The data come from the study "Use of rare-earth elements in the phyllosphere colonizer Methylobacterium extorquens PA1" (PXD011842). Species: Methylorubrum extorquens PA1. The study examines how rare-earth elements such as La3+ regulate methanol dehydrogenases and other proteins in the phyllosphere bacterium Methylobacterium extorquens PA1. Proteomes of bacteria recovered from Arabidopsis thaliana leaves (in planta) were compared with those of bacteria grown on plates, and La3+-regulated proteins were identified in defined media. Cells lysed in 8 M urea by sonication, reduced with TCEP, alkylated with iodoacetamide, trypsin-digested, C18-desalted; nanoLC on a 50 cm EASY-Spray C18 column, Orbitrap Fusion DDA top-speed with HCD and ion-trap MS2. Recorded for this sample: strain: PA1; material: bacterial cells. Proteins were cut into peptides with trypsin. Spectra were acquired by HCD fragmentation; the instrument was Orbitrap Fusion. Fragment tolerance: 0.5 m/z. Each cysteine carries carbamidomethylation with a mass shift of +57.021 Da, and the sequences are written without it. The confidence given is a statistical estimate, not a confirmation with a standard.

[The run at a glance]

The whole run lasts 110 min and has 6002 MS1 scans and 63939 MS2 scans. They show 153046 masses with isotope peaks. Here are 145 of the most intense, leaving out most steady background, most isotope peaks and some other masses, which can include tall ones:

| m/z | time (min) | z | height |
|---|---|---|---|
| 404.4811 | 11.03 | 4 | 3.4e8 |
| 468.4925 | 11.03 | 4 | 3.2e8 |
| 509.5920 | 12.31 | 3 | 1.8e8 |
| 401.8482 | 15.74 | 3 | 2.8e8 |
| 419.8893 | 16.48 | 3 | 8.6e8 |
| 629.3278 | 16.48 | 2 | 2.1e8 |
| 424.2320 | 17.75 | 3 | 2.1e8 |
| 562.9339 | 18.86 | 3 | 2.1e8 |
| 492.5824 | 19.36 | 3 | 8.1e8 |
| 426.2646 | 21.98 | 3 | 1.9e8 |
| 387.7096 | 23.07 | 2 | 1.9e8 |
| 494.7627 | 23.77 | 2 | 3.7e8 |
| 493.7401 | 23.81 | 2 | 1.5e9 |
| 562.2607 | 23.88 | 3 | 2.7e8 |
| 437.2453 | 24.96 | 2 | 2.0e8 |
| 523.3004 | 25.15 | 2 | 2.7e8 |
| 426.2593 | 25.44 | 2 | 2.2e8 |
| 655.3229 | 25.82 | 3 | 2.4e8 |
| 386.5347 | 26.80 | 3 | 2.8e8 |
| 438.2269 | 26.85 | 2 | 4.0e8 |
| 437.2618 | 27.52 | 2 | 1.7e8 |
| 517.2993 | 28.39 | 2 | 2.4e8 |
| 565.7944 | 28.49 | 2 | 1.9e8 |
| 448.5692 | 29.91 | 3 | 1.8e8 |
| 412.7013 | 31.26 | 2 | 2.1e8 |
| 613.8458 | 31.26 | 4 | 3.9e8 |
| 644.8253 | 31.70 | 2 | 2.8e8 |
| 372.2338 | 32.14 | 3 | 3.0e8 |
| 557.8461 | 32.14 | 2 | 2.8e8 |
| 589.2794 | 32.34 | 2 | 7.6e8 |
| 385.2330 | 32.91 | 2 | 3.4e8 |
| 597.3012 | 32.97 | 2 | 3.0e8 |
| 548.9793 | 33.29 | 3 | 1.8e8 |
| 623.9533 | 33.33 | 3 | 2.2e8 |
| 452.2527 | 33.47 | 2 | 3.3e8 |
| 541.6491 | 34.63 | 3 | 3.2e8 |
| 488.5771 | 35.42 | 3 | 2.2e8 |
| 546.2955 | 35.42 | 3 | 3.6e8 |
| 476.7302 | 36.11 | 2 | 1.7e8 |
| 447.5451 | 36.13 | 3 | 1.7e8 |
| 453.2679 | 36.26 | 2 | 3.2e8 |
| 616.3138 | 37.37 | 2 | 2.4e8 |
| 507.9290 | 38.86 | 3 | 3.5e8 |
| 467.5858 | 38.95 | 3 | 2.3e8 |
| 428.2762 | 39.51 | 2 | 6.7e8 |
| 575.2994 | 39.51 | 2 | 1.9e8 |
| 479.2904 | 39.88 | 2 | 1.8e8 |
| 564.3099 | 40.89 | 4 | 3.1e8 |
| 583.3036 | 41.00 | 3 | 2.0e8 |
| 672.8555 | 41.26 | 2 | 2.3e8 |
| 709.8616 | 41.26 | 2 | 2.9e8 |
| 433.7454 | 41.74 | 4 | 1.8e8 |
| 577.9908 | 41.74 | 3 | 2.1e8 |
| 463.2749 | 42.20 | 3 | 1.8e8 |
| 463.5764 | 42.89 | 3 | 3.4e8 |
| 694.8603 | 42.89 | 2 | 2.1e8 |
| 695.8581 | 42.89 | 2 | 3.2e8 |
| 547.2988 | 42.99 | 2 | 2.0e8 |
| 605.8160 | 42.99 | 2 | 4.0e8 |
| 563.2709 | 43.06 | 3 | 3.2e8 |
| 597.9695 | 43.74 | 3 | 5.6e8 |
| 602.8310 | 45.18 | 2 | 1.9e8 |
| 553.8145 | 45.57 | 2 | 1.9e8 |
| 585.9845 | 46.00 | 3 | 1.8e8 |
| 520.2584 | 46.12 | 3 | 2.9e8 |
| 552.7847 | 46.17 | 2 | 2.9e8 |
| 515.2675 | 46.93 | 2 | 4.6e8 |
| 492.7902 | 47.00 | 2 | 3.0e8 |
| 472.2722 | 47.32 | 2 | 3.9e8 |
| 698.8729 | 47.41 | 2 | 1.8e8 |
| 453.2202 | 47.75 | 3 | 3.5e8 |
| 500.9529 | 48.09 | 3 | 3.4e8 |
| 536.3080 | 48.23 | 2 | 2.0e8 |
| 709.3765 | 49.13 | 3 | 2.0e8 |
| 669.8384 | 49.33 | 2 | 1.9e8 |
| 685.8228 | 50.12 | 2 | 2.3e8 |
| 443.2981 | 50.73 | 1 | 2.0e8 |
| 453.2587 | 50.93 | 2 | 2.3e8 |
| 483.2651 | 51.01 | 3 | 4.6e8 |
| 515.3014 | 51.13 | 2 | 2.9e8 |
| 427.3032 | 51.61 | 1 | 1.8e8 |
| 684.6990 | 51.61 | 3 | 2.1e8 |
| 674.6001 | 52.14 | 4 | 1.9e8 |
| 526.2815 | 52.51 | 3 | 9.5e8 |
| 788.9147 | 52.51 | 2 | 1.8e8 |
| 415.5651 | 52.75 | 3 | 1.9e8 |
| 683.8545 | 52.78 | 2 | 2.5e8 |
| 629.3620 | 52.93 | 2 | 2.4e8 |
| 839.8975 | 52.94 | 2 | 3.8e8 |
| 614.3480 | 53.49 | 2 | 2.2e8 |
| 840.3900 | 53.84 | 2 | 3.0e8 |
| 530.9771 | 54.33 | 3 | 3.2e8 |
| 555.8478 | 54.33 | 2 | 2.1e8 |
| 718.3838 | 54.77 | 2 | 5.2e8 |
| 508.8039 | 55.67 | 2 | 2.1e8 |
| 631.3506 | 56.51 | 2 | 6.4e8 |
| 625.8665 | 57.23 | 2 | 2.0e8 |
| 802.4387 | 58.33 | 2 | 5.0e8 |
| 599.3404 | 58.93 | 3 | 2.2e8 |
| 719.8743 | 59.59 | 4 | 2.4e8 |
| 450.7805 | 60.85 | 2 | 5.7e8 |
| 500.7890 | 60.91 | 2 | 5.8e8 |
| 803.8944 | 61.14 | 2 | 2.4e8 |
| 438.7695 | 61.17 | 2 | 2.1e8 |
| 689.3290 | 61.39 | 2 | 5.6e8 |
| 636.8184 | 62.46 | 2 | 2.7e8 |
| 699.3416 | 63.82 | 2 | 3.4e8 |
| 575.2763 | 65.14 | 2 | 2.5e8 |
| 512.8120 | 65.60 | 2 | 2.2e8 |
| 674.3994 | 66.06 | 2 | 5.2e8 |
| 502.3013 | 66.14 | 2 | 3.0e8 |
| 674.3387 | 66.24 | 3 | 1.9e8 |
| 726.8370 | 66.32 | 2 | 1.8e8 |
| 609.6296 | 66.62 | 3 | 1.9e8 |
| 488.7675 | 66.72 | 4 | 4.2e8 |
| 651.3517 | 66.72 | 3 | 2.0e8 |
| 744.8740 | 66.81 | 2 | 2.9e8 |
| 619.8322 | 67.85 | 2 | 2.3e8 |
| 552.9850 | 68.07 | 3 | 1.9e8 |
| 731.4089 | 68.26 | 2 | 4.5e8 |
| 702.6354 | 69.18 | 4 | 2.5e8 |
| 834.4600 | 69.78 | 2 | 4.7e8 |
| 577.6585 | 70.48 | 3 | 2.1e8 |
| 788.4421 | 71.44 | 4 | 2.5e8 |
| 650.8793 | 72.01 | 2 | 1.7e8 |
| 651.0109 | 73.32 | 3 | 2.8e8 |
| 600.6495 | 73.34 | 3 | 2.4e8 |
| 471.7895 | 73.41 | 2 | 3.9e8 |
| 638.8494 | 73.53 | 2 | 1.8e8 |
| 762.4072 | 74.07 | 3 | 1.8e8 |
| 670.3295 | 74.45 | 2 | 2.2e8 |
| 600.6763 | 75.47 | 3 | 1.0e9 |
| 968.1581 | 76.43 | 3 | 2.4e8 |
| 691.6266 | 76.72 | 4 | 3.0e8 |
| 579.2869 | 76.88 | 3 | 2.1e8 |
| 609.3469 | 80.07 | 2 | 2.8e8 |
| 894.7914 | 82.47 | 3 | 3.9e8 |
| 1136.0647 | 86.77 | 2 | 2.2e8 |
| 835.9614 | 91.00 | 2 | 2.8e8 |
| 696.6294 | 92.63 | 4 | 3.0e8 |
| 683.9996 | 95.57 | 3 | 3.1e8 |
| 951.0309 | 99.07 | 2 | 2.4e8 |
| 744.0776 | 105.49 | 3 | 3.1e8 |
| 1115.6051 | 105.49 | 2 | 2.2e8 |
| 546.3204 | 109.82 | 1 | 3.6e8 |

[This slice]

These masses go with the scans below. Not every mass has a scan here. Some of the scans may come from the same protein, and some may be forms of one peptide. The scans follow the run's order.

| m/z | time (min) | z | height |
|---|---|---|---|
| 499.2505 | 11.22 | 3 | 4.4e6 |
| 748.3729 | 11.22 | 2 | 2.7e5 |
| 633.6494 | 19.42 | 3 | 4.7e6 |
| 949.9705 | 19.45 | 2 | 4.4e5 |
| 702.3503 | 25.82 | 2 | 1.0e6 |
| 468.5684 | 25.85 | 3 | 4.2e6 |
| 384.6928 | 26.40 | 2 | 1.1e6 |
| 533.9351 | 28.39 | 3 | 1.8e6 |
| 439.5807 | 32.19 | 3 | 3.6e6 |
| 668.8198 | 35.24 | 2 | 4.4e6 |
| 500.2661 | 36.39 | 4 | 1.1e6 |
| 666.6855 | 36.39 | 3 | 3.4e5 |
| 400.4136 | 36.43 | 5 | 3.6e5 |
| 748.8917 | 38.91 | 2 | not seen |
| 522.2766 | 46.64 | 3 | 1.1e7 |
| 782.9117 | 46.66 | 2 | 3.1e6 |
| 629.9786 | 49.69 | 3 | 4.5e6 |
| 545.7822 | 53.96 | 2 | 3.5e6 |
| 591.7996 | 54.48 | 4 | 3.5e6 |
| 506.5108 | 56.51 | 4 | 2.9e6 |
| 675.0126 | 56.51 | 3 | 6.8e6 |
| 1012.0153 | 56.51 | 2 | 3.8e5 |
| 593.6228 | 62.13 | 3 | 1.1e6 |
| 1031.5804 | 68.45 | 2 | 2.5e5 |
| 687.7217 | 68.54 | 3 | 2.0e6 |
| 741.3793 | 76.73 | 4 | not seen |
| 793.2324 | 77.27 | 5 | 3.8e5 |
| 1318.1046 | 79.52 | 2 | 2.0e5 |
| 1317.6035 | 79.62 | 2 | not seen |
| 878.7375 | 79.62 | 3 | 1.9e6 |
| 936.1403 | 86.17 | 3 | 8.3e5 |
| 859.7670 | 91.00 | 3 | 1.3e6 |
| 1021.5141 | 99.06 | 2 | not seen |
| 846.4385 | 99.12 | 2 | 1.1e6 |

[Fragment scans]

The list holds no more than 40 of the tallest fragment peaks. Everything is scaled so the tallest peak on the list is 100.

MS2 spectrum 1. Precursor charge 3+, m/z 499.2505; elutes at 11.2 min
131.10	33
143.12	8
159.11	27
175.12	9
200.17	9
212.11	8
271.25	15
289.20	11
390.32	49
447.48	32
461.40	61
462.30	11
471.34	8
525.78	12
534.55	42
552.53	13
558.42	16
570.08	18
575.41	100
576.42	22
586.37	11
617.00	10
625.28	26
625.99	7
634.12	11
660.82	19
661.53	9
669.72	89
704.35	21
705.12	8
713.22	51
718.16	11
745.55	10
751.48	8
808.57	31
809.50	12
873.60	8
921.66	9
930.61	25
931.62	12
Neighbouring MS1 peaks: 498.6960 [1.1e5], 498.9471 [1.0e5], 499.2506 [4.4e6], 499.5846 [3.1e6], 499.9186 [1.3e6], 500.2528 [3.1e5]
Hits:
1. ASAQAHGGAGLNATNR (prob. 99%)
Source protein: a variant or close relative of ATP phosphoribosyltransferase regulatory subunit (KEC54_08665, A0AAX3WJA5, Methylorubrum extorquens)
What each peak is:
| m/z | ion |
|---|---|
| 131.10 | a(2) |
| 159.11 | b(2) |
| 175.12 | y(1) |
| 212.11 | b(3)-H2O |
| 271.25 | y(2)-H2O |
| 289.20 | y(2) |
| 390.32 | y(3) |
| 461.40 | y(4) |
| 462.30 | y(4) 13C |
| 534.55 | y(11)²⁺ |
| 558.42 | y(5)-NH3 |
| 570.08 | y(12)²⁺ |
| 575.41 | y(5) |
| 576.42 | y(5) 13C |
| 634.12 | y(13)²⁺ |
| 661.53 | b(15)²⁺ |
| 669.72 | y(14)²⁺ |
| 713.22 | y(15)²⁺ |
| 745.55 | y(7) |
| 751.48 | b(9) |
| 808.57 | b(10) |
| 809.50 | b(10) 13C |
| 873.60 | y(9) |
| 921.66 | b(11) |
| 930.61 | y(10) |
| 931.62 | y(10) 13C |

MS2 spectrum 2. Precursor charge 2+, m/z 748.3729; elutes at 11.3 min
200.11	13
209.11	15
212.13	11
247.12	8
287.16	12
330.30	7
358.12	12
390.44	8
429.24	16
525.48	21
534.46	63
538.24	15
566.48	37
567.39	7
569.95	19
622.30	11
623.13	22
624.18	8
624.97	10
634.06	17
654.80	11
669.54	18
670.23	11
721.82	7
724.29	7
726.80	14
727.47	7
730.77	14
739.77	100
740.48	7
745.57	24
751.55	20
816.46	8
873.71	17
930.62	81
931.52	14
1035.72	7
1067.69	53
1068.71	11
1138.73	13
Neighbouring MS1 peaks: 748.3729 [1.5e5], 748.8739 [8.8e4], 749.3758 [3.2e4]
Same neutral mass as scan 1, at another charge and at about the same time. The peaks in common include scan 1's y(3), y(7), y(9), y(10), y(11)²⁺, y(12)²⁺, y(13)²⁺ and y(14)²⁺.
Hits:
1. ASAQAHGGAGLNATNR (prob. 99%)
Source protein: a variant or close relative of ATP phosphoribosyltransferase regulatory subunit (KEC54_08665, A0AAX3WJA5, Methylorubrum extorquens)
What each peak is:
| m/z | ion |
|---|---|
| 212.13 | b(3)-H2O |
| 330.30 | a(4) |
| 358.12 | b(4) |
| 390.44 | y(3) |
| 429.24 | b(5) |
| 525.48 | y(11)-H2O²⁺ |
| 534.46 | y(11)²⁺ |
| 566.48 | b(6) |
| 567.39 | b(6) 13C |
| 569.95 | y(12)²⁺ |
| 624.97 | y(13)-H2O²⁺ |
| 634.06 | y(13)²⁺ |
| 669.54 | y(14)²⁺ |
| 727.47 | y(7)-H2O |
| 739.77 | prec-H2O²⁺ |
| 745.57 | y(7) |
| 751.55 | b(9) |
| 816.46 | y(8) |
| 873.71 | y(9) |
| 930.62 | y(10) |
| 931.52 | y(10) 13C |
| 1035.72 | b(12) |
| 1067.69 | y(11) |
| 1068.71 | y(11) 13C |
| 1138.73 | y(12) |

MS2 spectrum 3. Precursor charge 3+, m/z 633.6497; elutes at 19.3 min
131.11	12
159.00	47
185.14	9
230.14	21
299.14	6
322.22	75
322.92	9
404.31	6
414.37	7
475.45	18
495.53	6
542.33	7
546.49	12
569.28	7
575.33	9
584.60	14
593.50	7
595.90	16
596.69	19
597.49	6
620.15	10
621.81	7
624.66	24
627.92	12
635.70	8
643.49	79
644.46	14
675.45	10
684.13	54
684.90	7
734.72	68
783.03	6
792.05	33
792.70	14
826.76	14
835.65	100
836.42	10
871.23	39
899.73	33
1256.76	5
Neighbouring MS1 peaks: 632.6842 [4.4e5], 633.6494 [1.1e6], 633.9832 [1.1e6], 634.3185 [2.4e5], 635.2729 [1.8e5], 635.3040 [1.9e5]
Hits:
1. TGASDTPRPAGSSAPAAGTAR (prob. 99%)
Source protein: Uncharacterized protein (TK0001_3558, A0A2N9ASL3, Methylorubrum extorquens)
What each peak is:
| m/z | ion |
|---|---|
| 131.11 | a(2) |
| 159.00 | b(2) |
| 230.14 | b(3) |
| 299.14 | b(4)-H2O |
| 322.22 | y(7)²⁺ |
| 404.31 | y(4) |
| 414.37 | b(5)-H2O |
| 475.45 | y(5) |
| 546.49 | y(6) |
| 575.33 | y(19)-H2O³⁺ |
| 584.60 | b(13)-H2O²⁺ |
| 593.50 | b(13)²⁺ |
| 620.15 | b(14)-H2O²⁺ |
| 627.92 | prec-H2O³⁺ |
| 635.70 | y(14)²⁺ |
| 643.49 | y(7) |
| 644.46 | y(7) 13C |
| 684.13 | y(15)²⁺ |
| 734.72 | y(16)²⁺ |
| 783.03 | y(17)-H2O²⁺ |
| 792.05 | y(17)²⁺ |
| 826.76 | y(18)-H2O²⁺ |
| 835.65 | y(18)²⁺ |
| 871.23 | y(19)²⁺ |
| 899.73 | y(20)²⁺ |
| 1256.76 | b(14) |

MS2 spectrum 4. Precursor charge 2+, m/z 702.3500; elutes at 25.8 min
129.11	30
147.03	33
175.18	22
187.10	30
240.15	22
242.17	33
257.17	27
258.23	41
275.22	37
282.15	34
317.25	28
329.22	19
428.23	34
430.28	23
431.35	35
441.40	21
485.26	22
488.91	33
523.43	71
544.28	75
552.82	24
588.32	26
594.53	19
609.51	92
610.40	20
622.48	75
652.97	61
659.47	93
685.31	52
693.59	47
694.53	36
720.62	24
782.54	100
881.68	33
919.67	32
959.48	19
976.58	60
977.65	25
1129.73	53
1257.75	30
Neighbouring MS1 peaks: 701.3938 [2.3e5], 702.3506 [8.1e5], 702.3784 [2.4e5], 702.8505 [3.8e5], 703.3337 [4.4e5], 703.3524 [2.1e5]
Hits:
1. VSLQGHGSDTFQK (prob. 99%)
Source protein: Multifunctional fusion protein (thiG, A0A2N9AY95, Methylorubrum extorquens)
What each peak is:
| m/z | ion |
|---|---|
| 129.11 | y(1)-H2O |
| 147.03 | y(1) |
| 187.10 | b(2) |
| 257.17 | y(2)-H2O |
| 275.22 | y(2) |
| 428.23 | b(4) |
| 441.40 | b(9)²⁺ |
| 485.26 | b(5) |
| 488.91 | y(9)²⁺ |
| 523.43 | y(4) |
| 552.82 | y(10)²⁺ |
| 594.53 | a(6) |
| 609.51 | y(11)²⁺ |
| 622.48 | b(6) |
| 652.97 | y(12)²⁺ |
| 693.59 | prec-H2O²⁺ |
| 782.54 | y(7) |
| 881.68 | b(9) |
| 919.67 | y(8) |
| 959.48 | y(9)-NH3 |
| 976.58 | y(9) |
| 977.65 | y(9) 13C |
| 1129.73 | b(11) |
| 1257.75 | b(12) |

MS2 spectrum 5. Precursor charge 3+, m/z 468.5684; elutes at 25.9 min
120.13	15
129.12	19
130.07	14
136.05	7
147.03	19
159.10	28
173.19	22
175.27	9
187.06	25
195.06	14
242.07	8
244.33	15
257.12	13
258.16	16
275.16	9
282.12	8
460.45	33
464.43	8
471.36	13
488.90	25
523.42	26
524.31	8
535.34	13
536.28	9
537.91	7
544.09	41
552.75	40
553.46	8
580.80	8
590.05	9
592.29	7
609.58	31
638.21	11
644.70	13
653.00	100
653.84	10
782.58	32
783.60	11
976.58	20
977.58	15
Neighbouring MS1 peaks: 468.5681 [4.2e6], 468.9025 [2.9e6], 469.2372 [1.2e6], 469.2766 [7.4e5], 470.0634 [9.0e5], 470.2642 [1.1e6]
The same neutral mass as scan 4, at another charge and at about the same time. The peaks in common include scan 4's y(2), y(4), y(7), y(9), y(9)²⁺, y(10)²⁺, y(11)²⁺ and y(12)²⁺.
Hits:
1. VSLQGHGSDTFQK (prob. 99%)
Source protein: Multifunctional fusion protein (thiG, A0A2N9AY95, Methylorubrum extorquens)
What each peak is:
| m/z | ion |
|---|---|
| 120.13 | F immonium |
| 129.12 | y(1)-H2O |
| 147.03 | y(1) |
| 159.10 | a(2) |
| 187.06 | b(2) |
| 258.16 | y(2)-NH3 |
| 275.16 | y(2) |
| 282.12 | b(3)-H2O |
| 460.45 | y(8)²⁺ |
| 488.90 | y(9)²⁺ |
| 523.42 | y(4) |
| 524.31 | y(4) 13C |
| 544.09 | y(10)-H2O²⁺ |
| 552.75 | y(10)²⁺ |
| 609.58 | y(11)²⁺ |
| 638.21 | y(5) |
| 653.00 | y(12)²⁺ |
| 782.58 | y(7) |
| 783.60 | y(7) 13C |
| 976.58 | y(9) |
| 977.58 | y(9) 13C |

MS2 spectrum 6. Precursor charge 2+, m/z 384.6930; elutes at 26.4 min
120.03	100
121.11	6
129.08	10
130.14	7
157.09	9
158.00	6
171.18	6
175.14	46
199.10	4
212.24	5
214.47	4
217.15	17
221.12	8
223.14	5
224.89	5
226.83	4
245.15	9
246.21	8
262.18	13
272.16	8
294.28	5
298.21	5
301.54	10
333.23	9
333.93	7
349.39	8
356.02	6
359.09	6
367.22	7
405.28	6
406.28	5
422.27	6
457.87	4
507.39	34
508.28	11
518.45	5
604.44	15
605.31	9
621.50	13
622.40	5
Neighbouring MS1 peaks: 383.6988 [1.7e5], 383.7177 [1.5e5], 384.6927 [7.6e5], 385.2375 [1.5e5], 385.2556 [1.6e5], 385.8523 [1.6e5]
Hits:
1. FNGGFAR (prob. 65%)
Source protein: ATP phosphoribosyltransferase regulatory subunit (KEC54_08665, A0AAX3WJA5, Methylorubrum extorquens), if the peptide is right
What each peak is:
| m/z | ion |
|---|---|
| 157.09 | y(1)-H2O |
| 175.14 | y(1) |
| 245.15 | b(2)-NH3 |
| 246.21 | y(2) |
| 262.18 | b(2) |
| 507.39 | y(5) |
| 508.28 | y(5) 13C |
| 604.44 | y(6)-NH3 |
| 621.50 | y(6) |
| 622.40 | y(6) 13C |

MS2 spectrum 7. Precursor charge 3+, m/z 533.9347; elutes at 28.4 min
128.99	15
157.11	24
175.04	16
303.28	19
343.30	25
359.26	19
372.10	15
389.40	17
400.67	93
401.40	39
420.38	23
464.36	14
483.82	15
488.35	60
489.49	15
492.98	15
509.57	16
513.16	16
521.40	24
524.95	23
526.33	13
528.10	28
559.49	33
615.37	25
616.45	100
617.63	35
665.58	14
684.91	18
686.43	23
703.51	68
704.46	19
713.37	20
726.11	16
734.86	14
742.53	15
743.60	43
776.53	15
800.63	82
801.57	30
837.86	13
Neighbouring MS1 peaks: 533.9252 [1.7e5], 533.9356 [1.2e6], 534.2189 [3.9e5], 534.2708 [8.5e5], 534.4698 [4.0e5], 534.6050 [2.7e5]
Hits:
1. MTRPEAGGPSGAEALR (prob. 99%)
Source protein: ATP phosphoribosyltransferase regulatory subunit (KEC54_08665, A0AAX3WJA5, Methylorubrum extorquens)
What each peak is:
| m/z | ion |
|---|---|
| 175.04 | y(1) |
| 359.26 | y(3) |
| 389.40 | b(3) |
| 400.67 | b(8)²⁺ or y(8)²⁺ |
| 483.82 | b(10)-H2O²⁺ |
| 488.35 | y(4) |
| 489.49 | y(4) 13C |
| 492.98 | b(10)²⁺ |
| 521.40 | b(11)²⁺ |
| 528.10 | prec-H2O³⁺ |
| 559.49 | y(5) |
| 615.37 | b(5) |
| 616.45 | y(6) |
| 617.63 | y(6) 13C |
| 686.43 | b(6) |
| 703.51 | y(7) |
| 704.46 | y(7) 13C |
| 713.37 | b(15)²⁺ |
| 734.86 | y(15)²⁺ |
| 743.60 | b(7) |
| 800.63 | y(8) or b(8) |

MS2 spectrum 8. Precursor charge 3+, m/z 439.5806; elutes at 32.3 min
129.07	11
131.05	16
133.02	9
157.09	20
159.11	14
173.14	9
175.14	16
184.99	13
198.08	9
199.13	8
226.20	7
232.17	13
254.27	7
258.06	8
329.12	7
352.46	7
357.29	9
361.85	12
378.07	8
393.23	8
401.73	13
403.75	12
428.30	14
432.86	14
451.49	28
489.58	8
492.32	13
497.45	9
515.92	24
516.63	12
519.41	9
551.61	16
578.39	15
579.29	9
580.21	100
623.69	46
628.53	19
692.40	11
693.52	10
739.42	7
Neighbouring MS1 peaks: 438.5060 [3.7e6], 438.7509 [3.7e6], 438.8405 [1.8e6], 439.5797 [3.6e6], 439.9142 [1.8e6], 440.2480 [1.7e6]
Hits:
1. ASGAEVVTASIRR (prob. 99%)
Source protein: Multifunctional fusion protein (thiG, A0A2N9AY95, Methylorubrum extorquens)
What each peak is:
| m/z | ion |
|---|---|
| 131.05 | a(2) |
| 157.09 | y(1)-H2O |
| 159.11 | b(2) |
| 175.14 | y(1) |
| 198.08 | b(3)-H2O |
| 258.06 | b(6)²⁺ |
| 352.46 | y(6)²⁺ |
| 401.73 | y(7)²⁺ |
| 428.30 | b(10)-H2O²⁺ |
| 451.49 | y(8)²⁺ |
| 515.92 | y(9)²⁺ |
| 551.61 | y(10)²⁺ |
| 580.21 | y(11)²⁺ |
| 623.69 | y(12)²⁺ |

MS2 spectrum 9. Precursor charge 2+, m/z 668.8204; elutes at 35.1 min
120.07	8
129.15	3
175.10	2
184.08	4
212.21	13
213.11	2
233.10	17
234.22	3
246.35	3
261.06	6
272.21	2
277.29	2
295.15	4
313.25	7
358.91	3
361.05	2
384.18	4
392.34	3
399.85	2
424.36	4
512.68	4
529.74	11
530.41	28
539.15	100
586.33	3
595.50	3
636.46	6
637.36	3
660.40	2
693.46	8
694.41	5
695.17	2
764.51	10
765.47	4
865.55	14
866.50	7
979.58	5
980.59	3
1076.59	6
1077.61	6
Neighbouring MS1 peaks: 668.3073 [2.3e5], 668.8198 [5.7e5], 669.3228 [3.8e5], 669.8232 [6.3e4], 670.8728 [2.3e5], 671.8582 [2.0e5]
Hits:
1. FLPNTAGCETAR (prob. 99%)
Source protein: Multifunctional fusion protein (thiG, A0A2N9AY95, Methylorubrum extorquens)
What each peak is:
| m/z | ion |
|---|---|
| 246.35 | y(2) |
| 529.74 | y(10)-H2O²⁺ |
| 539.15 | y(10)²⁺ |
| 595.50 | y(11)²⁺ |
| 636.46 | y(5) |
| 637.36 | y(5) 13C |
| 693.46 | y(6) |
| 764.51 | y(7) |
| 765.47 | y(7) 13C |
| 865.55 | y(8) |
| 866.50 | y(8) 13C |
| 979.58 | y(9) |
| 980.59 | y(9) 13C |
| 1076.59 | y(10) |

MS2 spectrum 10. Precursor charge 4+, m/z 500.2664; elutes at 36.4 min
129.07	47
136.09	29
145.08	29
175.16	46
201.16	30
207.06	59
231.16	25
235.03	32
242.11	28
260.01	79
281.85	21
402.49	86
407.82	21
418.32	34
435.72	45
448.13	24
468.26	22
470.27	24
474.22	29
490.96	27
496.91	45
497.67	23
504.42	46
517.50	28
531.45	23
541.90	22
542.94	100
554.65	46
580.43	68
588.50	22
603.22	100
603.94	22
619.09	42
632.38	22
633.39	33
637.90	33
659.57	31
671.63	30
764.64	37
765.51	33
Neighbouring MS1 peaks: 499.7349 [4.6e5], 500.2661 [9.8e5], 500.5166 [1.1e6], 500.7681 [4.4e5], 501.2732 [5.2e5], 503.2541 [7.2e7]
Hits:
1. SGDLGVKHPDGYIQLKDR (prob. 99%)
Source protein: 3-methylmercaptopropionyl-CoA ligase (Mchl_4540, B7KP64, Methylorubrum extorquens)
What each peak is:
| m/z | ion |
|---|---|
| 136.09 | Y immonium |
| 145.08 | b(2) |
| 175.16 | y(1) |
| 242.11 | b(3)-H2O |
| 260.01 | b(3) |
| 402.49 | y(10)³⁺ |
| 418.32 | y(3) |
| 448.13 | y(11)³⁺ |
| 468.26 | y(7)²⁺ |
| 490.96 | y(12)³⁺ |
| 496.91 | y(8)²⁺ |
| 531.45 | y(4) |
| 542.94 | y(14)³⁺ |
| 554.65 | y(9)²⁺ |
| 580.43 | y(15)³⁺ |
| 603.22 | y(10)²⁺ |
| 619.09 | y(16)³⁺ |
| 637.90 | y(17)³⁺ |
| 659.57 | y(5) |
| 671.63 | y(11)²⁺ |

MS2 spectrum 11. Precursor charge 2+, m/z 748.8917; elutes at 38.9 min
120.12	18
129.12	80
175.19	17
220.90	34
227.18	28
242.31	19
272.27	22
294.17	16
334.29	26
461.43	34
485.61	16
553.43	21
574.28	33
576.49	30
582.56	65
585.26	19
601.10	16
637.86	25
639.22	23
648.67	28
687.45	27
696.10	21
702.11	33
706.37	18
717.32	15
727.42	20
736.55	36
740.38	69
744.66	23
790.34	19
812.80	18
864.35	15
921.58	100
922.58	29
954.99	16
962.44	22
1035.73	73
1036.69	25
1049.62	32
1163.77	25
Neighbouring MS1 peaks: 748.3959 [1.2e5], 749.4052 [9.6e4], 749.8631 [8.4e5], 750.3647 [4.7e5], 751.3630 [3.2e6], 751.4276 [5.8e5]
Hits:
1. GYLKNPASTEAAFK (prob. 90%)
Source protein: 3-methylmercaptopropionyl-CoA ligase (Mchl_4540, B7KP64, Methylorubrum extorquens)
What each peak is:
| m/z | ion |
|---|---|
| 120.12 | F immonium |
| 334.29 | b(3) |
| 461.43 | y(9)²⁺ |
| 576.49 | b(5) |
| 582.56 | y(11)²⁺ |
| 639.22 | y(12)²⁺ |
| 740.38 | prec-H2O²⁺ |
| 744.66 | b(7) |
| 921.58 | y(9) |
| 922.58 | y(9) 13C |
| 1035.73 | y(10) |
| 1036.69 | y(10) 13C |
| 1163.77 | y(11) |

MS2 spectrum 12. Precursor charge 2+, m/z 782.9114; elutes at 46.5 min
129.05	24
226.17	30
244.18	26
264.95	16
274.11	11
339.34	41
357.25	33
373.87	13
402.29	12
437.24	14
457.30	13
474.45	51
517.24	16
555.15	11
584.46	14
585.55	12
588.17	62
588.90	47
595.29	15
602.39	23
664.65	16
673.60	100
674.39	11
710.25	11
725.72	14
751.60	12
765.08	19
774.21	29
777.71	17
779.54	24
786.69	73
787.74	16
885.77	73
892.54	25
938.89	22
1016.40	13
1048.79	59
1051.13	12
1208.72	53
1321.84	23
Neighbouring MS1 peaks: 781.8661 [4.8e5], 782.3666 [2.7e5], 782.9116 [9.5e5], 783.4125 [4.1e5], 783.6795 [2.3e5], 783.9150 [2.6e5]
Hits:
1. DKLCYVIAQPTTR (prob. 99%)
Source protein: Invasion associated locus b family protein (KEC54_18135, A0AAX3WA76, Methylorubrum extorquens)
What each peak is:
| m/z | ion |
|---|---|
| 226.17 | b(2)-H2O |
| 244.18 | b(2) |
| 339.34 | b(3)-H2O |
| 357.25 | b(3) |
| 457.30 | y(4)-NH3 |
| 474.45 | y(4) |
| 517.24 | b(4) |
| 584.46 | y(5)-H2O |
| 602.39 | y(5) |
| 673.60 | y(6) |
| 725.72 | y(12)²⁺ |
| 751.60 | a(6) |
| 774.21 | prec-H2O²⁺ |
| 779.54 | b(6) |
| 786.69 | y(7) |
| 787.74 | y(7) 13C |
| 885.77 | y(8) |
| 892.54 | b(7) |
| 1048.79 | y(9) |
| 1208.72 | y(10) |
| 1321.84 | y(11) |

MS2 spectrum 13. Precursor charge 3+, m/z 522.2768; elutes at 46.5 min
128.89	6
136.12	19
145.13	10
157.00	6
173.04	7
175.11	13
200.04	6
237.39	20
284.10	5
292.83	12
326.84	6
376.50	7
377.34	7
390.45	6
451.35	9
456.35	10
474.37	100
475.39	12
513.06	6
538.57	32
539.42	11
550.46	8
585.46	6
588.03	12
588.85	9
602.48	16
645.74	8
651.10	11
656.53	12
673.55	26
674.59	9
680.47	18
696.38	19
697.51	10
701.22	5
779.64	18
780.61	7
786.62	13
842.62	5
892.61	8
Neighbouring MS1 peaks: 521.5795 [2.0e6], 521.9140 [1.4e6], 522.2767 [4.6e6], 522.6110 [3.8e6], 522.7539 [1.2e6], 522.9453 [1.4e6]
The same neutral mass as scan 12, in a different charge state and at about the same time. Shared peaks include that scan's b(6), b(7), y(4), y(5), y(6) and y(7).
Hits:
1. DKLCYVIAQPTTR (prob. 99%)
Source protein: Invasion associated locus b family protein (KEC54_18135, A0AAX3WA76, Methylorubrum extorquens)
What each peak is:
| m/z | ion |
|---|---|
| 136.12 | Y immonium |
| 390.45 | b(6)²⁺ |
| 456.35 | y(4)-H2O |
| 474.37 | y(4) |
| 475.39 | y(4) 13C |
| 585.46 | y(5)-NH3 |
| 602.48 | y(5) |
| 645.74 | b(11)²⁺ |
| 673.55 | y(6) |
| 674.59 | y(6) 13C |
| 680.47 | b(5) |
| 779.64 | b(6) |
| 780.61 | b(6) 13C |
| 786.62 | y(7) |
| 892.61 | b(7) |

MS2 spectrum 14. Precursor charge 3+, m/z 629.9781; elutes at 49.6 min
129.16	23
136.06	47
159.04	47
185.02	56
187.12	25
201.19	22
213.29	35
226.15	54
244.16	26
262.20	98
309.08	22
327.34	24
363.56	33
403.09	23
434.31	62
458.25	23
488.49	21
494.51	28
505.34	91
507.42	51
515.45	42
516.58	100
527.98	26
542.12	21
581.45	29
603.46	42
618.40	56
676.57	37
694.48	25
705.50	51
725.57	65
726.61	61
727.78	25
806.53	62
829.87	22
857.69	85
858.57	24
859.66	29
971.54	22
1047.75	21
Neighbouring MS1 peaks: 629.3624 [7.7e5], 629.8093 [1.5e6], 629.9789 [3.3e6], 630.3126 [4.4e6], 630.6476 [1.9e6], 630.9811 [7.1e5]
Hits:
1. EAGAAGVAVMGGVMRGSDPR (prob. 60%)
Source protein: Multifunctional fusion protein (thiG, A0A2N9AY95, Methylorubrum extorquens), if the peptide is right
What each peak is:
| m/z | ion |
|---|---|
| 201.19 | b(2) |
| 516.58 | y(10)²⁺ |
| 857.69 | b(19)²⁺ |
| 971.54 | b(12) |

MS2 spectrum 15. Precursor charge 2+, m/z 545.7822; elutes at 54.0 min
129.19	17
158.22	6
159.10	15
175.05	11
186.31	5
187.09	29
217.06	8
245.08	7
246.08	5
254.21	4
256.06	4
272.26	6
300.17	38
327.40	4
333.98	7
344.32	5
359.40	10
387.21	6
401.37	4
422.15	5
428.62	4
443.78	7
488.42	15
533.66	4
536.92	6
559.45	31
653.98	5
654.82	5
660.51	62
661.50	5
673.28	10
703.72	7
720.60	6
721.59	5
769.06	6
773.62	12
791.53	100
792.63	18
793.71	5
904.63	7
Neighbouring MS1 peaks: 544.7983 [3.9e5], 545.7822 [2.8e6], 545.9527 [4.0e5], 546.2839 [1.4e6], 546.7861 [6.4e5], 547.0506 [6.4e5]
Hits:
1. DAIMTAELAR (prob. 99%)
Source protein: Multifunctional fusion protein (thiG, A0A2N9AY95, Methylorubrum extorquens)
What each peak is:
| m/z | ion |
|---|---|
| 158.22 | y(1)-NH3 |
| 159.10 | a(2) |
| 175.05 | y(1) |
| 187.09 | b(2) |
| 272.26 | a(3) |
| 300.17 | b(3) |
| 359.40 | y(3) |
| 488.42 | y(4) |
| 536.92 | prec-H2O²⁺ |
| 559.45 | y(5) |
| 660.51 | y(6) |
| 661.50 | y(6) 13C |
| 791.53 | y(7) |
| 792.63 | y(7) 13C |
| 904.63 | y(8) |

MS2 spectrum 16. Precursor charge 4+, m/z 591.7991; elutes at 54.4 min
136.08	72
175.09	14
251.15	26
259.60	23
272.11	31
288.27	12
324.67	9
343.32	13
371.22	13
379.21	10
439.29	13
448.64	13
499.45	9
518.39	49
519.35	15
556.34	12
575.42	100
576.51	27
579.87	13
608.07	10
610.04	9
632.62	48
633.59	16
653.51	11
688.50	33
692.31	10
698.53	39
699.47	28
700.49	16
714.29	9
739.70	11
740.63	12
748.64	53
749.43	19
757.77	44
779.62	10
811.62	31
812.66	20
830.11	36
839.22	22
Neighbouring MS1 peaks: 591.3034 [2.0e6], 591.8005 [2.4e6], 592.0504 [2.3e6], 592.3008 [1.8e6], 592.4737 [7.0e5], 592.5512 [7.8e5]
Hits:
1. LHQATRPGESADYSYLGPVFR (prob. 90%)
Source protein: ATP phosphoribosyltransferase regulatory subunit (KEC54_08665, A0AAX3WJA5, Methylorubrum extorquens)
What each peak is:
| m/z | ion |
|---|---|
| 136.08 | Y immonium |
| 175.09 | y(1) |
| 251.15 | b(2) |
| 288.27 | y(5)²⁺ |
| 379.21 | b(3) |
| 518.39 | y(4) |
| 519.35 | y(4) 13C |
| 575.42 | y(5) |
| 576.51 | y(5) 13C |
| 632.62 | b(12)²⁺ |
| 688.50 | y(6) |
| 714.29 | b(13)²⁺ |
| 748.64 | b(14)-H2O²⁺ |
| 757.77 | b(14)²⁺ |
| 839.22 | b(15)²⁺ |

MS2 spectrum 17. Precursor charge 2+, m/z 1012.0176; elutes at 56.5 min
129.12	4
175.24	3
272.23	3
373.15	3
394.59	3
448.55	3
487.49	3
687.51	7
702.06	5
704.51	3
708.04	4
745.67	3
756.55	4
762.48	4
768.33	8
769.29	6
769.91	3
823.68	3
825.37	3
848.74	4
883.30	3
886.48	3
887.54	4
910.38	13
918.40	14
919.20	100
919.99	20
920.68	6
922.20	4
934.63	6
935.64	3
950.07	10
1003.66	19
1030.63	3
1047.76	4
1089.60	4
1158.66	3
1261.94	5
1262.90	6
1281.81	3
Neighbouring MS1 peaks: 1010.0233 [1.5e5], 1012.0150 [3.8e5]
Hits:
1. GKPTQDDYALGGFADALKR (prob. 90%)
Source protein: Invasion associated locus b family protein (KEC54_18135, A0AAX3WA76, Methylorubrum extorquens)
What each peak is:
| m/z | ion |
|---|---|
| 175.24 | y(1) |
| 487.49 | y(4) |
| 756.55 | y(14)²⁺ |
| 887.54 | b(8)-H2O |
| 910.38 | y(17)-H2O²⁺ |
| 919.20 | y(17)²⁺ |
| 934.63 | y(9) |
| 935.64 | y(9) 13C |
| 1030.63 | y(10)-NH3 |
| 1047.76 | y(10) |
| 1089.60 | b(10) |
| 1281.81 | y(12) |

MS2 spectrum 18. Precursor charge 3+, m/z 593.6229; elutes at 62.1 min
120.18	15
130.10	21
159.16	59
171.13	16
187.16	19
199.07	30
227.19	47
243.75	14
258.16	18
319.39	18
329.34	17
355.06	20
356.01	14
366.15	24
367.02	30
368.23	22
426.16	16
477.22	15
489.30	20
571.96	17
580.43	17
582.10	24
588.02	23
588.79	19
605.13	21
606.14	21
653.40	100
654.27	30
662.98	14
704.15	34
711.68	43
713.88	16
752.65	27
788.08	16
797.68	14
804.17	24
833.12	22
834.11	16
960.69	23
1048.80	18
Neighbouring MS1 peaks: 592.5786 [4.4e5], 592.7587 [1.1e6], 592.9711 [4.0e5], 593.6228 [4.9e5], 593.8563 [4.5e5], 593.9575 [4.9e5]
Hits:
1. WGETPCAFVELKEGR (prob. 90%)
Source protein: 3-methylmercaptopropionyl-CoA ligase (Mchl_4540, B7KP64, Methylorubrum extorquens)
What each peak is:
| m/z | ion |
|---|---|
| 120.18 | F immonium |
| 159.16 | W immonium |
| 489.30 | y(4) or y(8)²⁺ |
| 580.43 | b(10)-H2O²⁺ |
| 588.02 | prec-H2O³⁺ |
| 605.13 | y(10)²⁺ |
| 653.40 | y(11)²⁺ |
| 704.15 | y(12)²⁺ |
| 788.08 | y(14)-H2O²⁺ |
| 960.69 | y(8)-NH3 |
| 1048.80 | y(9) |

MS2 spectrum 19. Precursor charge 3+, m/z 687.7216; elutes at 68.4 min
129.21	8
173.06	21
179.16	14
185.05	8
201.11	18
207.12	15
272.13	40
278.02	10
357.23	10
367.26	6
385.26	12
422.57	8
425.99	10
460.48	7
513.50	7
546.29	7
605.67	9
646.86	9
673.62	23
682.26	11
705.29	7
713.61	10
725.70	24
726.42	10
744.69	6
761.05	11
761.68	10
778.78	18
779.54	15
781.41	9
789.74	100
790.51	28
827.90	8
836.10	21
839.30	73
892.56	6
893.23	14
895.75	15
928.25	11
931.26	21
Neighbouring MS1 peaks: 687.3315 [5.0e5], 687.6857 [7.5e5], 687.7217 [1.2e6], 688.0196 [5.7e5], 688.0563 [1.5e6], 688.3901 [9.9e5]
Hits:
1. SIALVGASANPARPSYIVFK (prob. 90%)
Source protein: CoA Binding Domain protein (BK022_13445, A0A1S1P6M1, Methylorubrum extorquens)
What each peak is:
| m/z | ion |
|---|---|
| 173.06 | a(2) |
| 201.11 | b(2) |
| 272.13 | b(3) |
| 357.23 | a(4) |
| 367.26 | b(4)-H2O |
| 385.26 | b(4) |
| 725.70 | y(13)²⁺ |
| 761.05 | y(14)²⁺ |
| 778.78 | b(16)²⁺ |
| 789.74 | y(15)²⁺ |
| 839.30 | y(16)²⁺ |
| 895.75 | y(17)²⁺ |
| 931.26 | y(18)²⁺ |

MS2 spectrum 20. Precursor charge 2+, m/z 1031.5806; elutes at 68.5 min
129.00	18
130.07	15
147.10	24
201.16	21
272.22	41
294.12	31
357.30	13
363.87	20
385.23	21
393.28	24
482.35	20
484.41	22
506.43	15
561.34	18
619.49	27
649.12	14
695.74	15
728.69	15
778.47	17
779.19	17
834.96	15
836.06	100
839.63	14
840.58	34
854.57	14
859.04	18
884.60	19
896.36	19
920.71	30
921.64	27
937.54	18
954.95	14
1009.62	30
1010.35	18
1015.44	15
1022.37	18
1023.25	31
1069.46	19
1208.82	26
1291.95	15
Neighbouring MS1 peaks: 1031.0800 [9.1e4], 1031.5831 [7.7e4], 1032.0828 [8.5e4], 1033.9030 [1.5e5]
Hits:
1. SIALVGASANPARPSYIVFK selected as M+1 (prob. 99%)
Source protein: CoA Binding Domain protein (BK022_13445, A0A1S1P6M1, Methylorubrum extorquens)
What each peak is:
| m/z | ion |
|---|---|
| 147.10 | y(1) |
| 201.16 | b(2) |
| 272.22 | b(3) |
| 294.12 | y(2) |
| 357.30 | a(4) |
| 385.23 | b(4) |
| 393.28 | y(3) |
| 484.41 | b(5) |
| 506.43 | y(4) |
| 778.47 | b(16)²⁺ |
| 834.96 | b(17)²⁺ |
| 884.60 | b(10) |
| 1009.62 | y(8) |
| 1022.37 | prec-H2O²⁺ |
| 1208.82 | b(13) |

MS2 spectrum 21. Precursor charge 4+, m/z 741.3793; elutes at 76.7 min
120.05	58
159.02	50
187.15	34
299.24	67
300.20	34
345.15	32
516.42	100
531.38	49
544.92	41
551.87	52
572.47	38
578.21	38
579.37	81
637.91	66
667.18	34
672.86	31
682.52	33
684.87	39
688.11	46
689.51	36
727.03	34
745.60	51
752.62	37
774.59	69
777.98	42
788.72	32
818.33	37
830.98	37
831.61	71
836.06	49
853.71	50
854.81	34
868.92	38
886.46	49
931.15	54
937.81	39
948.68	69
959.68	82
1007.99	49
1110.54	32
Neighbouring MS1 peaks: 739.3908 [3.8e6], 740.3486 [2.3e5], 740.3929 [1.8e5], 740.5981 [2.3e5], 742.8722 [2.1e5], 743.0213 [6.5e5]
Hits:
1. RIFVTQDANGAELCLRPEFTIPVCR (prob. 90%)
Source protein: ATP phosphoribosyltransferase regulatory subunit (KEC54_08665, A0AAX3WJA5, Methylorubrum extorquens)
What each peak is:
| m/z | ion |
|---|---|
| 120.05 | F immonium |
| 516.42 | b(4) |
| 531.38 | y(4) |
| 551.87 | b(10)²⁺ |
| 745.60 | y(6) or b(6) |
| 774.59 | y(12)²⁺ |
| 788.72 | b(14)²⁺ |
| 830.98 | y(13)²⁺ |
| 931.15 | y(15)²⁺ |
| 959.68 | y(16)²⁺ |

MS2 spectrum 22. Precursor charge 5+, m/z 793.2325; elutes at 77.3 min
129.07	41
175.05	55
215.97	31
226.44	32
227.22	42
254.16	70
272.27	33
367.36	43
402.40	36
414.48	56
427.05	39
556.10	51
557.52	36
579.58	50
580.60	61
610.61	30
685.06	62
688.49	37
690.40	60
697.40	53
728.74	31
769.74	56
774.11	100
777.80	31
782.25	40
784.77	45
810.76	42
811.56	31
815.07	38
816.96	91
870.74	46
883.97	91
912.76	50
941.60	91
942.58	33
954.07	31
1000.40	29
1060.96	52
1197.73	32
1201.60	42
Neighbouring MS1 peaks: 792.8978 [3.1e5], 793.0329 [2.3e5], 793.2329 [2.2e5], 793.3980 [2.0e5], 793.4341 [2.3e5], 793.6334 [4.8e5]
Hits:
1. SKDIIISGGENISSIEVEDALFKHPAVAAAAVVAKPDAK selected as M+1 (prob. 60%)
Source protein: 3-methylmercaptopropionyl-CoA ligase (Mchl_4540, B7KP64, Methylorubrum extorquens), if the peptide is right
What each peak is:
| m/z | ion |
|---|---|
| 129.07 | y(1)-H2O |
| 215.97 | b(2) or y(4)²⁺ |
| 414.48 | y(8)²⁺ |
| 1000.40 | b(10) |

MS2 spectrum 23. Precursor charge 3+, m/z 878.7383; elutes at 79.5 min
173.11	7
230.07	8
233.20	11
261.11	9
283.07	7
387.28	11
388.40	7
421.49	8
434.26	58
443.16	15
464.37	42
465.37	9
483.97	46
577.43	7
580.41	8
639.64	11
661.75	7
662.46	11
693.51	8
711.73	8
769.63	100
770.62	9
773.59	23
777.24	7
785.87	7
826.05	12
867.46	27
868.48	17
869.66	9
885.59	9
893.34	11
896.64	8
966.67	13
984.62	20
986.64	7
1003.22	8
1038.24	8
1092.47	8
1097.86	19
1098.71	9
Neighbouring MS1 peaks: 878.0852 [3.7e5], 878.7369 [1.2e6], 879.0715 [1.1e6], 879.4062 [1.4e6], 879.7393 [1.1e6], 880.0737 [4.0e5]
Hits:
1. HLVDDGFTVLPYCNDDPVICER (prob. 90%)
Source protein: Multifunctional fusion protein (thiG, A0A2N9AY95, Methylorubrum extorquens)
What each peak is:
| m/z | ion |
|---|---|
| 387.28 | y(6)²⁺ |
| 464.37 | y(3) |
| 483.97 | b(9)-H2O²⁺ |
| 577.43 | y(4) |
| 580.41 | b(5) |
| 639.64 | y(10)²⁺ |
| 769.63 | y(12)²⁺ |
| 773.59 | y(6) |
| 826.05 | y(13)²⁺ |
| 867.46 | b(8)-H2O |
| 868.48 | b(8)-H2O 13C |
| 885.59 | b(8) |
| 966.67 | b(9)-H2O |
| 984.62 | b(9) |
| 986.64 | y(8)-NH3 |
| 1097.86 | b(10) |
| 1098.71 | b(10) 13C |

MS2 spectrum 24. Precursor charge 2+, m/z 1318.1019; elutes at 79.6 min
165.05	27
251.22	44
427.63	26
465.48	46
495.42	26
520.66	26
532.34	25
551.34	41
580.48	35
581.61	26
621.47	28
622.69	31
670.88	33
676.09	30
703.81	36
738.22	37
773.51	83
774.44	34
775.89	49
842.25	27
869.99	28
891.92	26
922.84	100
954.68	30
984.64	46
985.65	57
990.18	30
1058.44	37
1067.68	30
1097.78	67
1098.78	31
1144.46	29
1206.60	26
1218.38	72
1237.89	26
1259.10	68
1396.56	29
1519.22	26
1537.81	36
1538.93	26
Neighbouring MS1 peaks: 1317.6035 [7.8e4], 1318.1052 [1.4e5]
Hits:
1. HLVDDGFTVLPYCNDDPVICER selected as M+1 (prob. 90%)
Source protein: Multifunctional fusion protein (thiG, A0A2N9AY95, Methylorubrum extorquens)
What each peak is:
| m/z | ion |
|---|---|
| 251.22 | b(2) |
| 465.48 | b(4) |
| 580.48 | b(5) |
| 773.51 | y(6) |
| 774.44 | y(6) 13C |
| 984.64 | b(9) |
| 1097.78 | b(10) |
| 1098.78 | b(10) 13C |
| 1537.81 | y(12) |
| 1538.93 | y(12) 13C |

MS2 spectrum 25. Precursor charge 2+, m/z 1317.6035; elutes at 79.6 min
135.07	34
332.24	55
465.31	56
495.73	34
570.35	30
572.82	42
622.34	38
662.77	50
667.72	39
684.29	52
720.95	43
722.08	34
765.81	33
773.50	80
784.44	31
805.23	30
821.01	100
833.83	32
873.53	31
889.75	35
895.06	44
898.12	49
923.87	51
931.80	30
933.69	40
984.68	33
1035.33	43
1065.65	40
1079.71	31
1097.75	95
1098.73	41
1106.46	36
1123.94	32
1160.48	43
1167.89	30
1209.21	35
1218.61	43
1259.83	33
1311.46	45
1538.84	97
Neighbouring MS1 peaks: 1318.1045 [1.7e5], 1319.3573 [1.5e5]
The same neutral mass as scan 23, at another charge and at about the same time. Shared peaks include that scan's b(9), b(10) and y(6).
Hits:
1. HLVDDGFTVLPYCNDDPVICER (prob. 90%)
Source protein: Multifunctional fusion protein (thiG, A0A2N9AY95, Methylorubrum extorquens)
What each peak is:
| m/z | ion |
|---|---|
| 332.24 | b(3)-H2O |
| 465.31 | b(4) |
| 720.95 | y(11)²⁺ |
| 773.50 | y(6) |
| 784.44 | b(7) |
| 984.68 | b(9) |
| 1079.71 | b(10)-H2O |
| 1097.75 | b(10) |
| 1098.73 | b(10) 13C |

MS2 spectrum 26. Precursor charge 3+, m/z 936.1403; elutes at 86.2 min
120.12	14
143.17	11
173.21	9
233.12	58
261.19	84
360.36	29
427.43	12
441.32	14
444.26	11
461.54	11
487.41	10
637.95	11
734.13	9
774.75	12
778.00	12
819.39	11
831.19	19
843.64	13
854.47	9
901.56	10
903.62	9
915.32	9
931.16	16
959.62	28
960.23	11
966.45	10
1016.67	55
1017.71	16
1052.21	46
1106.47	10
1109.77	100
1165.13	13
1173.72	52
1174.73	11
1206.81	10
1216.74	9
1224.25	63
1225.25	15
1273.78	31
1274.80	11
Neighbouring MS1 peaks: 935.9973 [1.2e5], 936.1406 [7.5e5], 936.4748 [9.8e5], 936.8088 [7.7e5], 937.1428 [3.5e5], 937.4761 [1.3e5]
Relative to scan 21, this peptide measures about 156.09 Da lighter. Recurring here: scan 21's y(12)²⁺, y(13)²⁺, y(15)²⁺ and y(16)²⁺. Shifted by that mass: that scan's b(4) to 360.36 (b(3) here).
Hits:
1. IFVTQDANGAELCLRPEFTIPVCR (prob. 99%)
Source protein: ATP phosphoribosyltransferase regulatory subunit (KEC54_08665, A0AAX3WJA5, Methylorubrum extorquens)
What each peak is:
| m/z | ion |
|---|---|
| 120.12 | F immonium |
| 233.12 | a(2) |
| 261.19 | b(2) |
| 360.36 | b(3) |
| 461.54 | b(4) |
| 637.95 | y(10)²⁺ |
| 774.75 | y(12)²⁺ |
| 831.19 | y(13)²⁺ |
| 931.16 | y(15)²⁺ |
| 959.62 | y(16)²⁺ |
| 1016.67 | y(17)²⁺ |
| 1052.21 | y(18)²⁺ |
| 1109.77 | y(19)²⁺ |
| 1173.72 | y(20)²⁺ |
| 1224.25 | y(21)²⁺ |
| 1273.78 | y(22)²⁺ |

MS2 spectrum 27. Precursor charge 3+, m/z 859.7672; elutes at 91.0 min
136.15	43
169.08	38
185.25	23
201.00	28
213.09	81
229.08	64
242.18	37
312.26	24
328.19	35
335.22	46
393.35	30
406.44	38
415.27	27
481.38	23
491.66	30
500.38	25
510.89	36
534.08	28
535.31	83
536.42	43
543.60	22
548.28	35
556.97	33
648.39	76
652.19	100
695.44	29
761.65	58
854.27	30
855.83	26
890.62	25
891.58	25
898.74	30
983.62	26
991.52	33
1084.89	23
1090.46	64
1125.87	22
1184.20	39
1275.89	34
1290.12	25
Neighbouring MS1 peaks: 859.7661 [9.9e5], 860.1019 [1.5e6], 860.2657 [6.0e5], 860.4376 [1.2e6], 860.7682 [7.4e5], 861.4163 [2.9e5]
Hits:
1. VEVIGDRETLYPDVTELLEACR (prob. 99%)
Source protein: Multifunctional fusion protein (thiG, A0A2N9AY95, Methylorubrum extorquens)
What each peak is:
| m/z | ion |
|---|---|
| 136.15 | Y immonium |
| 201.00 | a(2) |
| 229.08 | b(2) |
| 328.19 | b(3) |
| 335.22 | y(2) |
| 406.44 | y(3) |
| 481.38 | b(5)-NH3 |
| 500.38 | b(9)²⁺ |
| 535.31 | y(4) |
| 556.97 | b(10)²⁺ |
| 648.39 | y(5) |
| 652.19 | y(11)²⁺ |
| 761.65 | y(6) |
| 890.62 | y(7) |
| 898.74 | b(8) |
| 991.52 | y(8) |
| 1090.46 | y(9) |
| 1125.87 | y(19)²⁺ |
| 1275.89 | b(11) |

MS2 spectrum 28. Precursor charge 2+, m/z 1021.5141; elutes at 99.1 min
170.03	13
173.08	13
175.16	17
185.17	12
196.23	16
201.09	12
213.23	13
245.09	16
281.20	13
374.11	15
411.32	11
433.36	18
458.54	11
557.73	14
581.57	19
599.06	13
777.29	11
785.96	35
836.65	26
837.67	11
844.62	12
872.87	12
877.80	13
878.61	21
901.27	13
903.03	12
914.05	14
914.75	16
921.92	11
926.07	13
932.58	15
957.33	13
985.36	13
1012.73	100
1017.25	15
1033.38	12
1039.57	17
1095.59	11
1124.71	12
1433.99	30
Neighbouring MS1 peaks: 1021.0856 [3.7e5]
Hits:
1. EAGLTHDGLEAALALFEER (prob. 90%)
Source protein: ATP phosphoribosyltransferase regulatory subunit (KEC54_08665, A0AAX3WJA5, Methylorubrum extorquens)
What each peak is:
| m/z | ion |
|---|---|
| 173.08 | a(2) |
| 175.16 | y(1) |
| 201.09 | b(2) |
| 433.36 | y(3) |
| 581.57 | a(6) |
| 785.96 | y(14)²⁺ |
| 836.65 | y(15)²⁺ |
| 877.80 | y(7) |
| 921.92 | y(17)²⁺ |
| 957.33 | y(18)²⁺ |
| 1012.73 | prec-H2O²⁺ |
| 1433.99 | y(13) |

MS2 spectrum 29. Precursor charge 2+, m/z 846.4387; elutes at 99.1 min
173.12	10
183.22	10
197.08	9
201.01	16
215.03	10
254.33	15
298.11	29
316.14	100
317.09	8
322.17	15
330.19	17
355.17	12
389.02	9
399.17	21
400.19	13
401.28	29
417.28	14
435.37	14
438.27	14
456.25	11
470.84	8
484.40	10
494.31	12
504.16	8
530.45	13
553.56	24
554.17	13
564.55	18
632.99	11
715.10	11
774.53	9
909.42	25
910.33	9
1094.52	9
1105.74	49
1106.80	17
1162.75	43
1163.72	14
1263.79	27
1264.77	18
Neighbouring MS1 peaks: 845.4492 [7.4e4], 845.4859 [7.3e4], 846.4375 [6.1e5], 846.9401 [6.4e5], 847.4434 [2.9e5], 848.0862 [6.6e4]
Hits:
1. LSDLTGPVDMVEIFR (prob. 99%)
Source protein: CoA Binding Domain protein (BK022_13445, A0A1S1P6M1, Methylorubrum extorquens)
What each peak is:
| m/z | ion |
|---|---|
| 173.12 | a(2) |
| 183.22 | b(2)-H2O |
| 201.01 | b(2) |
| 298.11 | b(3)-H2O |
| 316.14 | b(3) |
| 322.17 | y(2) |
| 401.28 | a(4) |
| 417.28 | y(3)-H2O |
| 435.37 | y(3) |
| 530.45 | b(5) |
| 553.56 | y(9)²⁺ |
| 564.55 | y(4) |
| 909.42 | y(7) |
| 910.33 | y(7) 13C |
| 1105.74 | y(9) |
| 1106.80 | y(9) 13C |
| 1162.75 | y(10) |
| 1163.72 | y(10) 13C |
| 1263.79 | y(11) |
| 1264.77 | y(11) 13C |

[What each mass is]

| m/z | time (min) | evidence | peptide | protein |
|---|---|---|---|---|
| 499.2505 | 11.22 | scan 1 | ASAQAHGGAGLNATNR | a variant or close relative of ATP phosphoribosyltransferase regulatory subunit (A0AAX3WJA5) |
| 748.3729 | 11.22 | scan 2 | ASAQAHGGAGLNATNR | a variant or close relative of ATP phosphoribosyltransferase regulatory subunit (A0AAX3WJA5) |
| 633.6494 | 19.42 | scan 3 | TGASDTPRPAGSSAPAAGTAR | Uncharacterized protein (A0A2N9ASL3) |
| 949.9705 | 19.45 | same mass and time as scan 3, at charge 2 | TGASDTPRPAGSSAPAAGTAR | Uncharacterized protein (A0A2N9ASL3) |
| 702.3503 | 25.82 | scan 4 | VSLQGHGSDTFQK | thiG |
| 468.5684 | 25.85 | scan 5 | VSLQGHGSDTFQK | thiG |
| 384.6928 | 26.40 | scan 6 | FNGGFAR (uncertain) | ATP phosphoribosyltransferase regulatory subunit (A0AAX3WJA5), if the peptide is right |
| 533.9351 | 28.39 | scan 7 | MTRPEAGGPSGAEALR | ATP phosphoribosyltransferase regulatory subunit (A0AAX3WJA5) |
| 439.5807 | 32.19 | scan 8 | ASGAEVVTASIRR | thiG |
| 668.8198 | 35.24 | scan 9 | FLPNTAGCETAR | thiG |
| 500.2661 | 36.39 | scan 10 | SGDLGVKHPDGYIQLKDR | 3-methylmercaptopropionyl-CoA ligase (B7KP64) |
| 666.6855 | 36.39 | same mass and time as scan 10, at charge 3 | SGDLGVKHPDGYIQLKDR | 3-methylmercaptopropionyl-CoA ligase (B7KP64) |
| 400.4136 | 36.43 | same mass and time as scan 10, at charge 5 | SGDLGVKHPDGYIQLKDR | 3-methylmercaptopropionyl-CoA ligase (B7KP64) |
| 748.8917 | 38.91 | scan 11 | GYLKNPASTEAAFK | 3-methylmercaptopropionyl-CoA ligase (B7KP64) |
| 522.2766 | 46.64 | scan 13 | DKLCYVIAQPTTR | Invasion associated locus b family protein (A0AAX3WA76) |
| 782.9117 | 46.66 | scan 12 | DKLCYVIAQPTTR | Invasion associated locus b family protein (A0AAX3WA76) |
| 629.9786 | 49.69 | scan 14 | EAGAAGVAVMGGVMRGSDPR (uncertain) | thiG, if the peptide is right |
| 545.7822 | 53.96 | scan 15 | DAIMTAELAR | thiG |
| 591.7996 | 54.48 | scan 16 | LHQATRPGESADYSYLGPVFR | ATP phosphoribosyltransferase regulatory subunit (A0AAX3WJA5) |
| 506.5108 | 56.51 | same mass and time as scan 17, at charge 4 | GKPTQDDYALGGFADALKR | Invasion associated locus b family protein (A0AAX3WA76) |
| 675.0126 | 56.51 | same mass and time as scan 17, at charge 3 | GKPTQDDYALGGFADALKR | Invasion associated locus b family protein (A0AAX3WA76) |
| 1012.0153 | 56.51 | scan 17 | GKPTQDDYALGGFADALKR | Invasion associated locus b family protein (A0AAX3WA76) |
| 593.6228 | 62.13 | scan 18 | WGETPCAFVELKEGR | 3-methylmercaptopropionyl-CoA ligase (B7KP64) |
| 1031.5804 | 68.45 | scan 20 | SIALVGASANPARPSYIVFK selected as M+1 | CoA Binding Domain protein (A0A1S1P6M1) |
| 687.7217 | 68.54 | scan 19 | SIALVGASANPARPSYIVFK | CoA Binding Domain protein (A0A1S1P6M1) |
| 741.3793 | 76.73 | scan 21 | RIFVTQDANGAELCLRPEFTIPVCR | ATP phosphoribosyltransferase regulatory subunit (A0AAX3WJA5) |
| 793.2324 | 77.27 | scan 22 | SKDIIISGGENISSIEVEDALFKHPAVAAAAVVAKPDAK selected as M+1 (uncertain) | 3-methylmercaptopropionyl-CoA ligase (B7KP64), if the peptide is right |
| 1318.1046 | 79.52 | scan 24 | HLVDDGFTVLPYCNDDPVICER selected as M+1 | thiG |
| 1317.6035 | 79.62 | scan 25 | HLVDDGFTVLPYCNDDPVICER | thiG |
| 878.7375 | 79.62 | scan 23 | HLVDDGFTVLPYCNDDPVICER | thiG |
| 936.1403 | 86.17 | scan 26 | IFVTQDANGAELCLRPEFTIPVCR | ATP phosphoribosyltransferase regulatory subunit (A0AAX3WJA5) |
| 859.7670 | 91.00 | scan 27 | VEVIGDRETLYPDVTELLEACR | thiG |
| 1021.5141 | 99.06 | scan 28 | EAGLTHDGLEAALALFEER | ATP phosphoribosyltransferase regulatory subunit (A0AAX3WJA5) |
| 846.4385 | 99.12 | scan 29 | LSDLTGPVDMVEIFR | CoA Binding Domain protein (A0A1S1P6M1) |

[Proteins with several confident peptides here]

- Scans 1, 2, 7, 16, 21, 26 and 28: 6 peptides of ATP phosphoribosyltransferase regulatory subunit (KEC54_08665, A0AAX3WJA5, Methylorubrum extorquens) or of its close relatives. Scan 6 may belong here too.
- Scans 4, 5, 8, 9, 15, 23, 24, 25 and 27: 6 peptides of Multifunctional fusion protein (thiG, A0A2N9AY95, Methylorubrum extorquens). These scans cover residues 53-78, 84-105 and 115-158 of its 482 residues. Scan 14 may belong here too.
- Scans 10, 11 and 18: 3 peptides of 3-methylmercaptopropionyl-CoA ligase (Mchl_4540, B7KP64, Methylorubrum extorquens). These scans cover residues 404-417, 423-440 and 480-494 of its 543 residues. Scan 22 may belong here too.
- Scans 12, 13 and 17: 2 peptides of Invasion associated locus b family protein (KEC54_18135, A0AAX3WA76, Methylorubrum extorquens). These scans cover residues 92-104 and 203-221 of its 227 residues.
- Scans 19, 20 and 29: 2 peptides of CoA Binding Domain protein (BK022_13445, A0A1S1P6M1, Methylorubrum extorquens). These scans cover residues 39-58 and 88-102 of its 193 residues.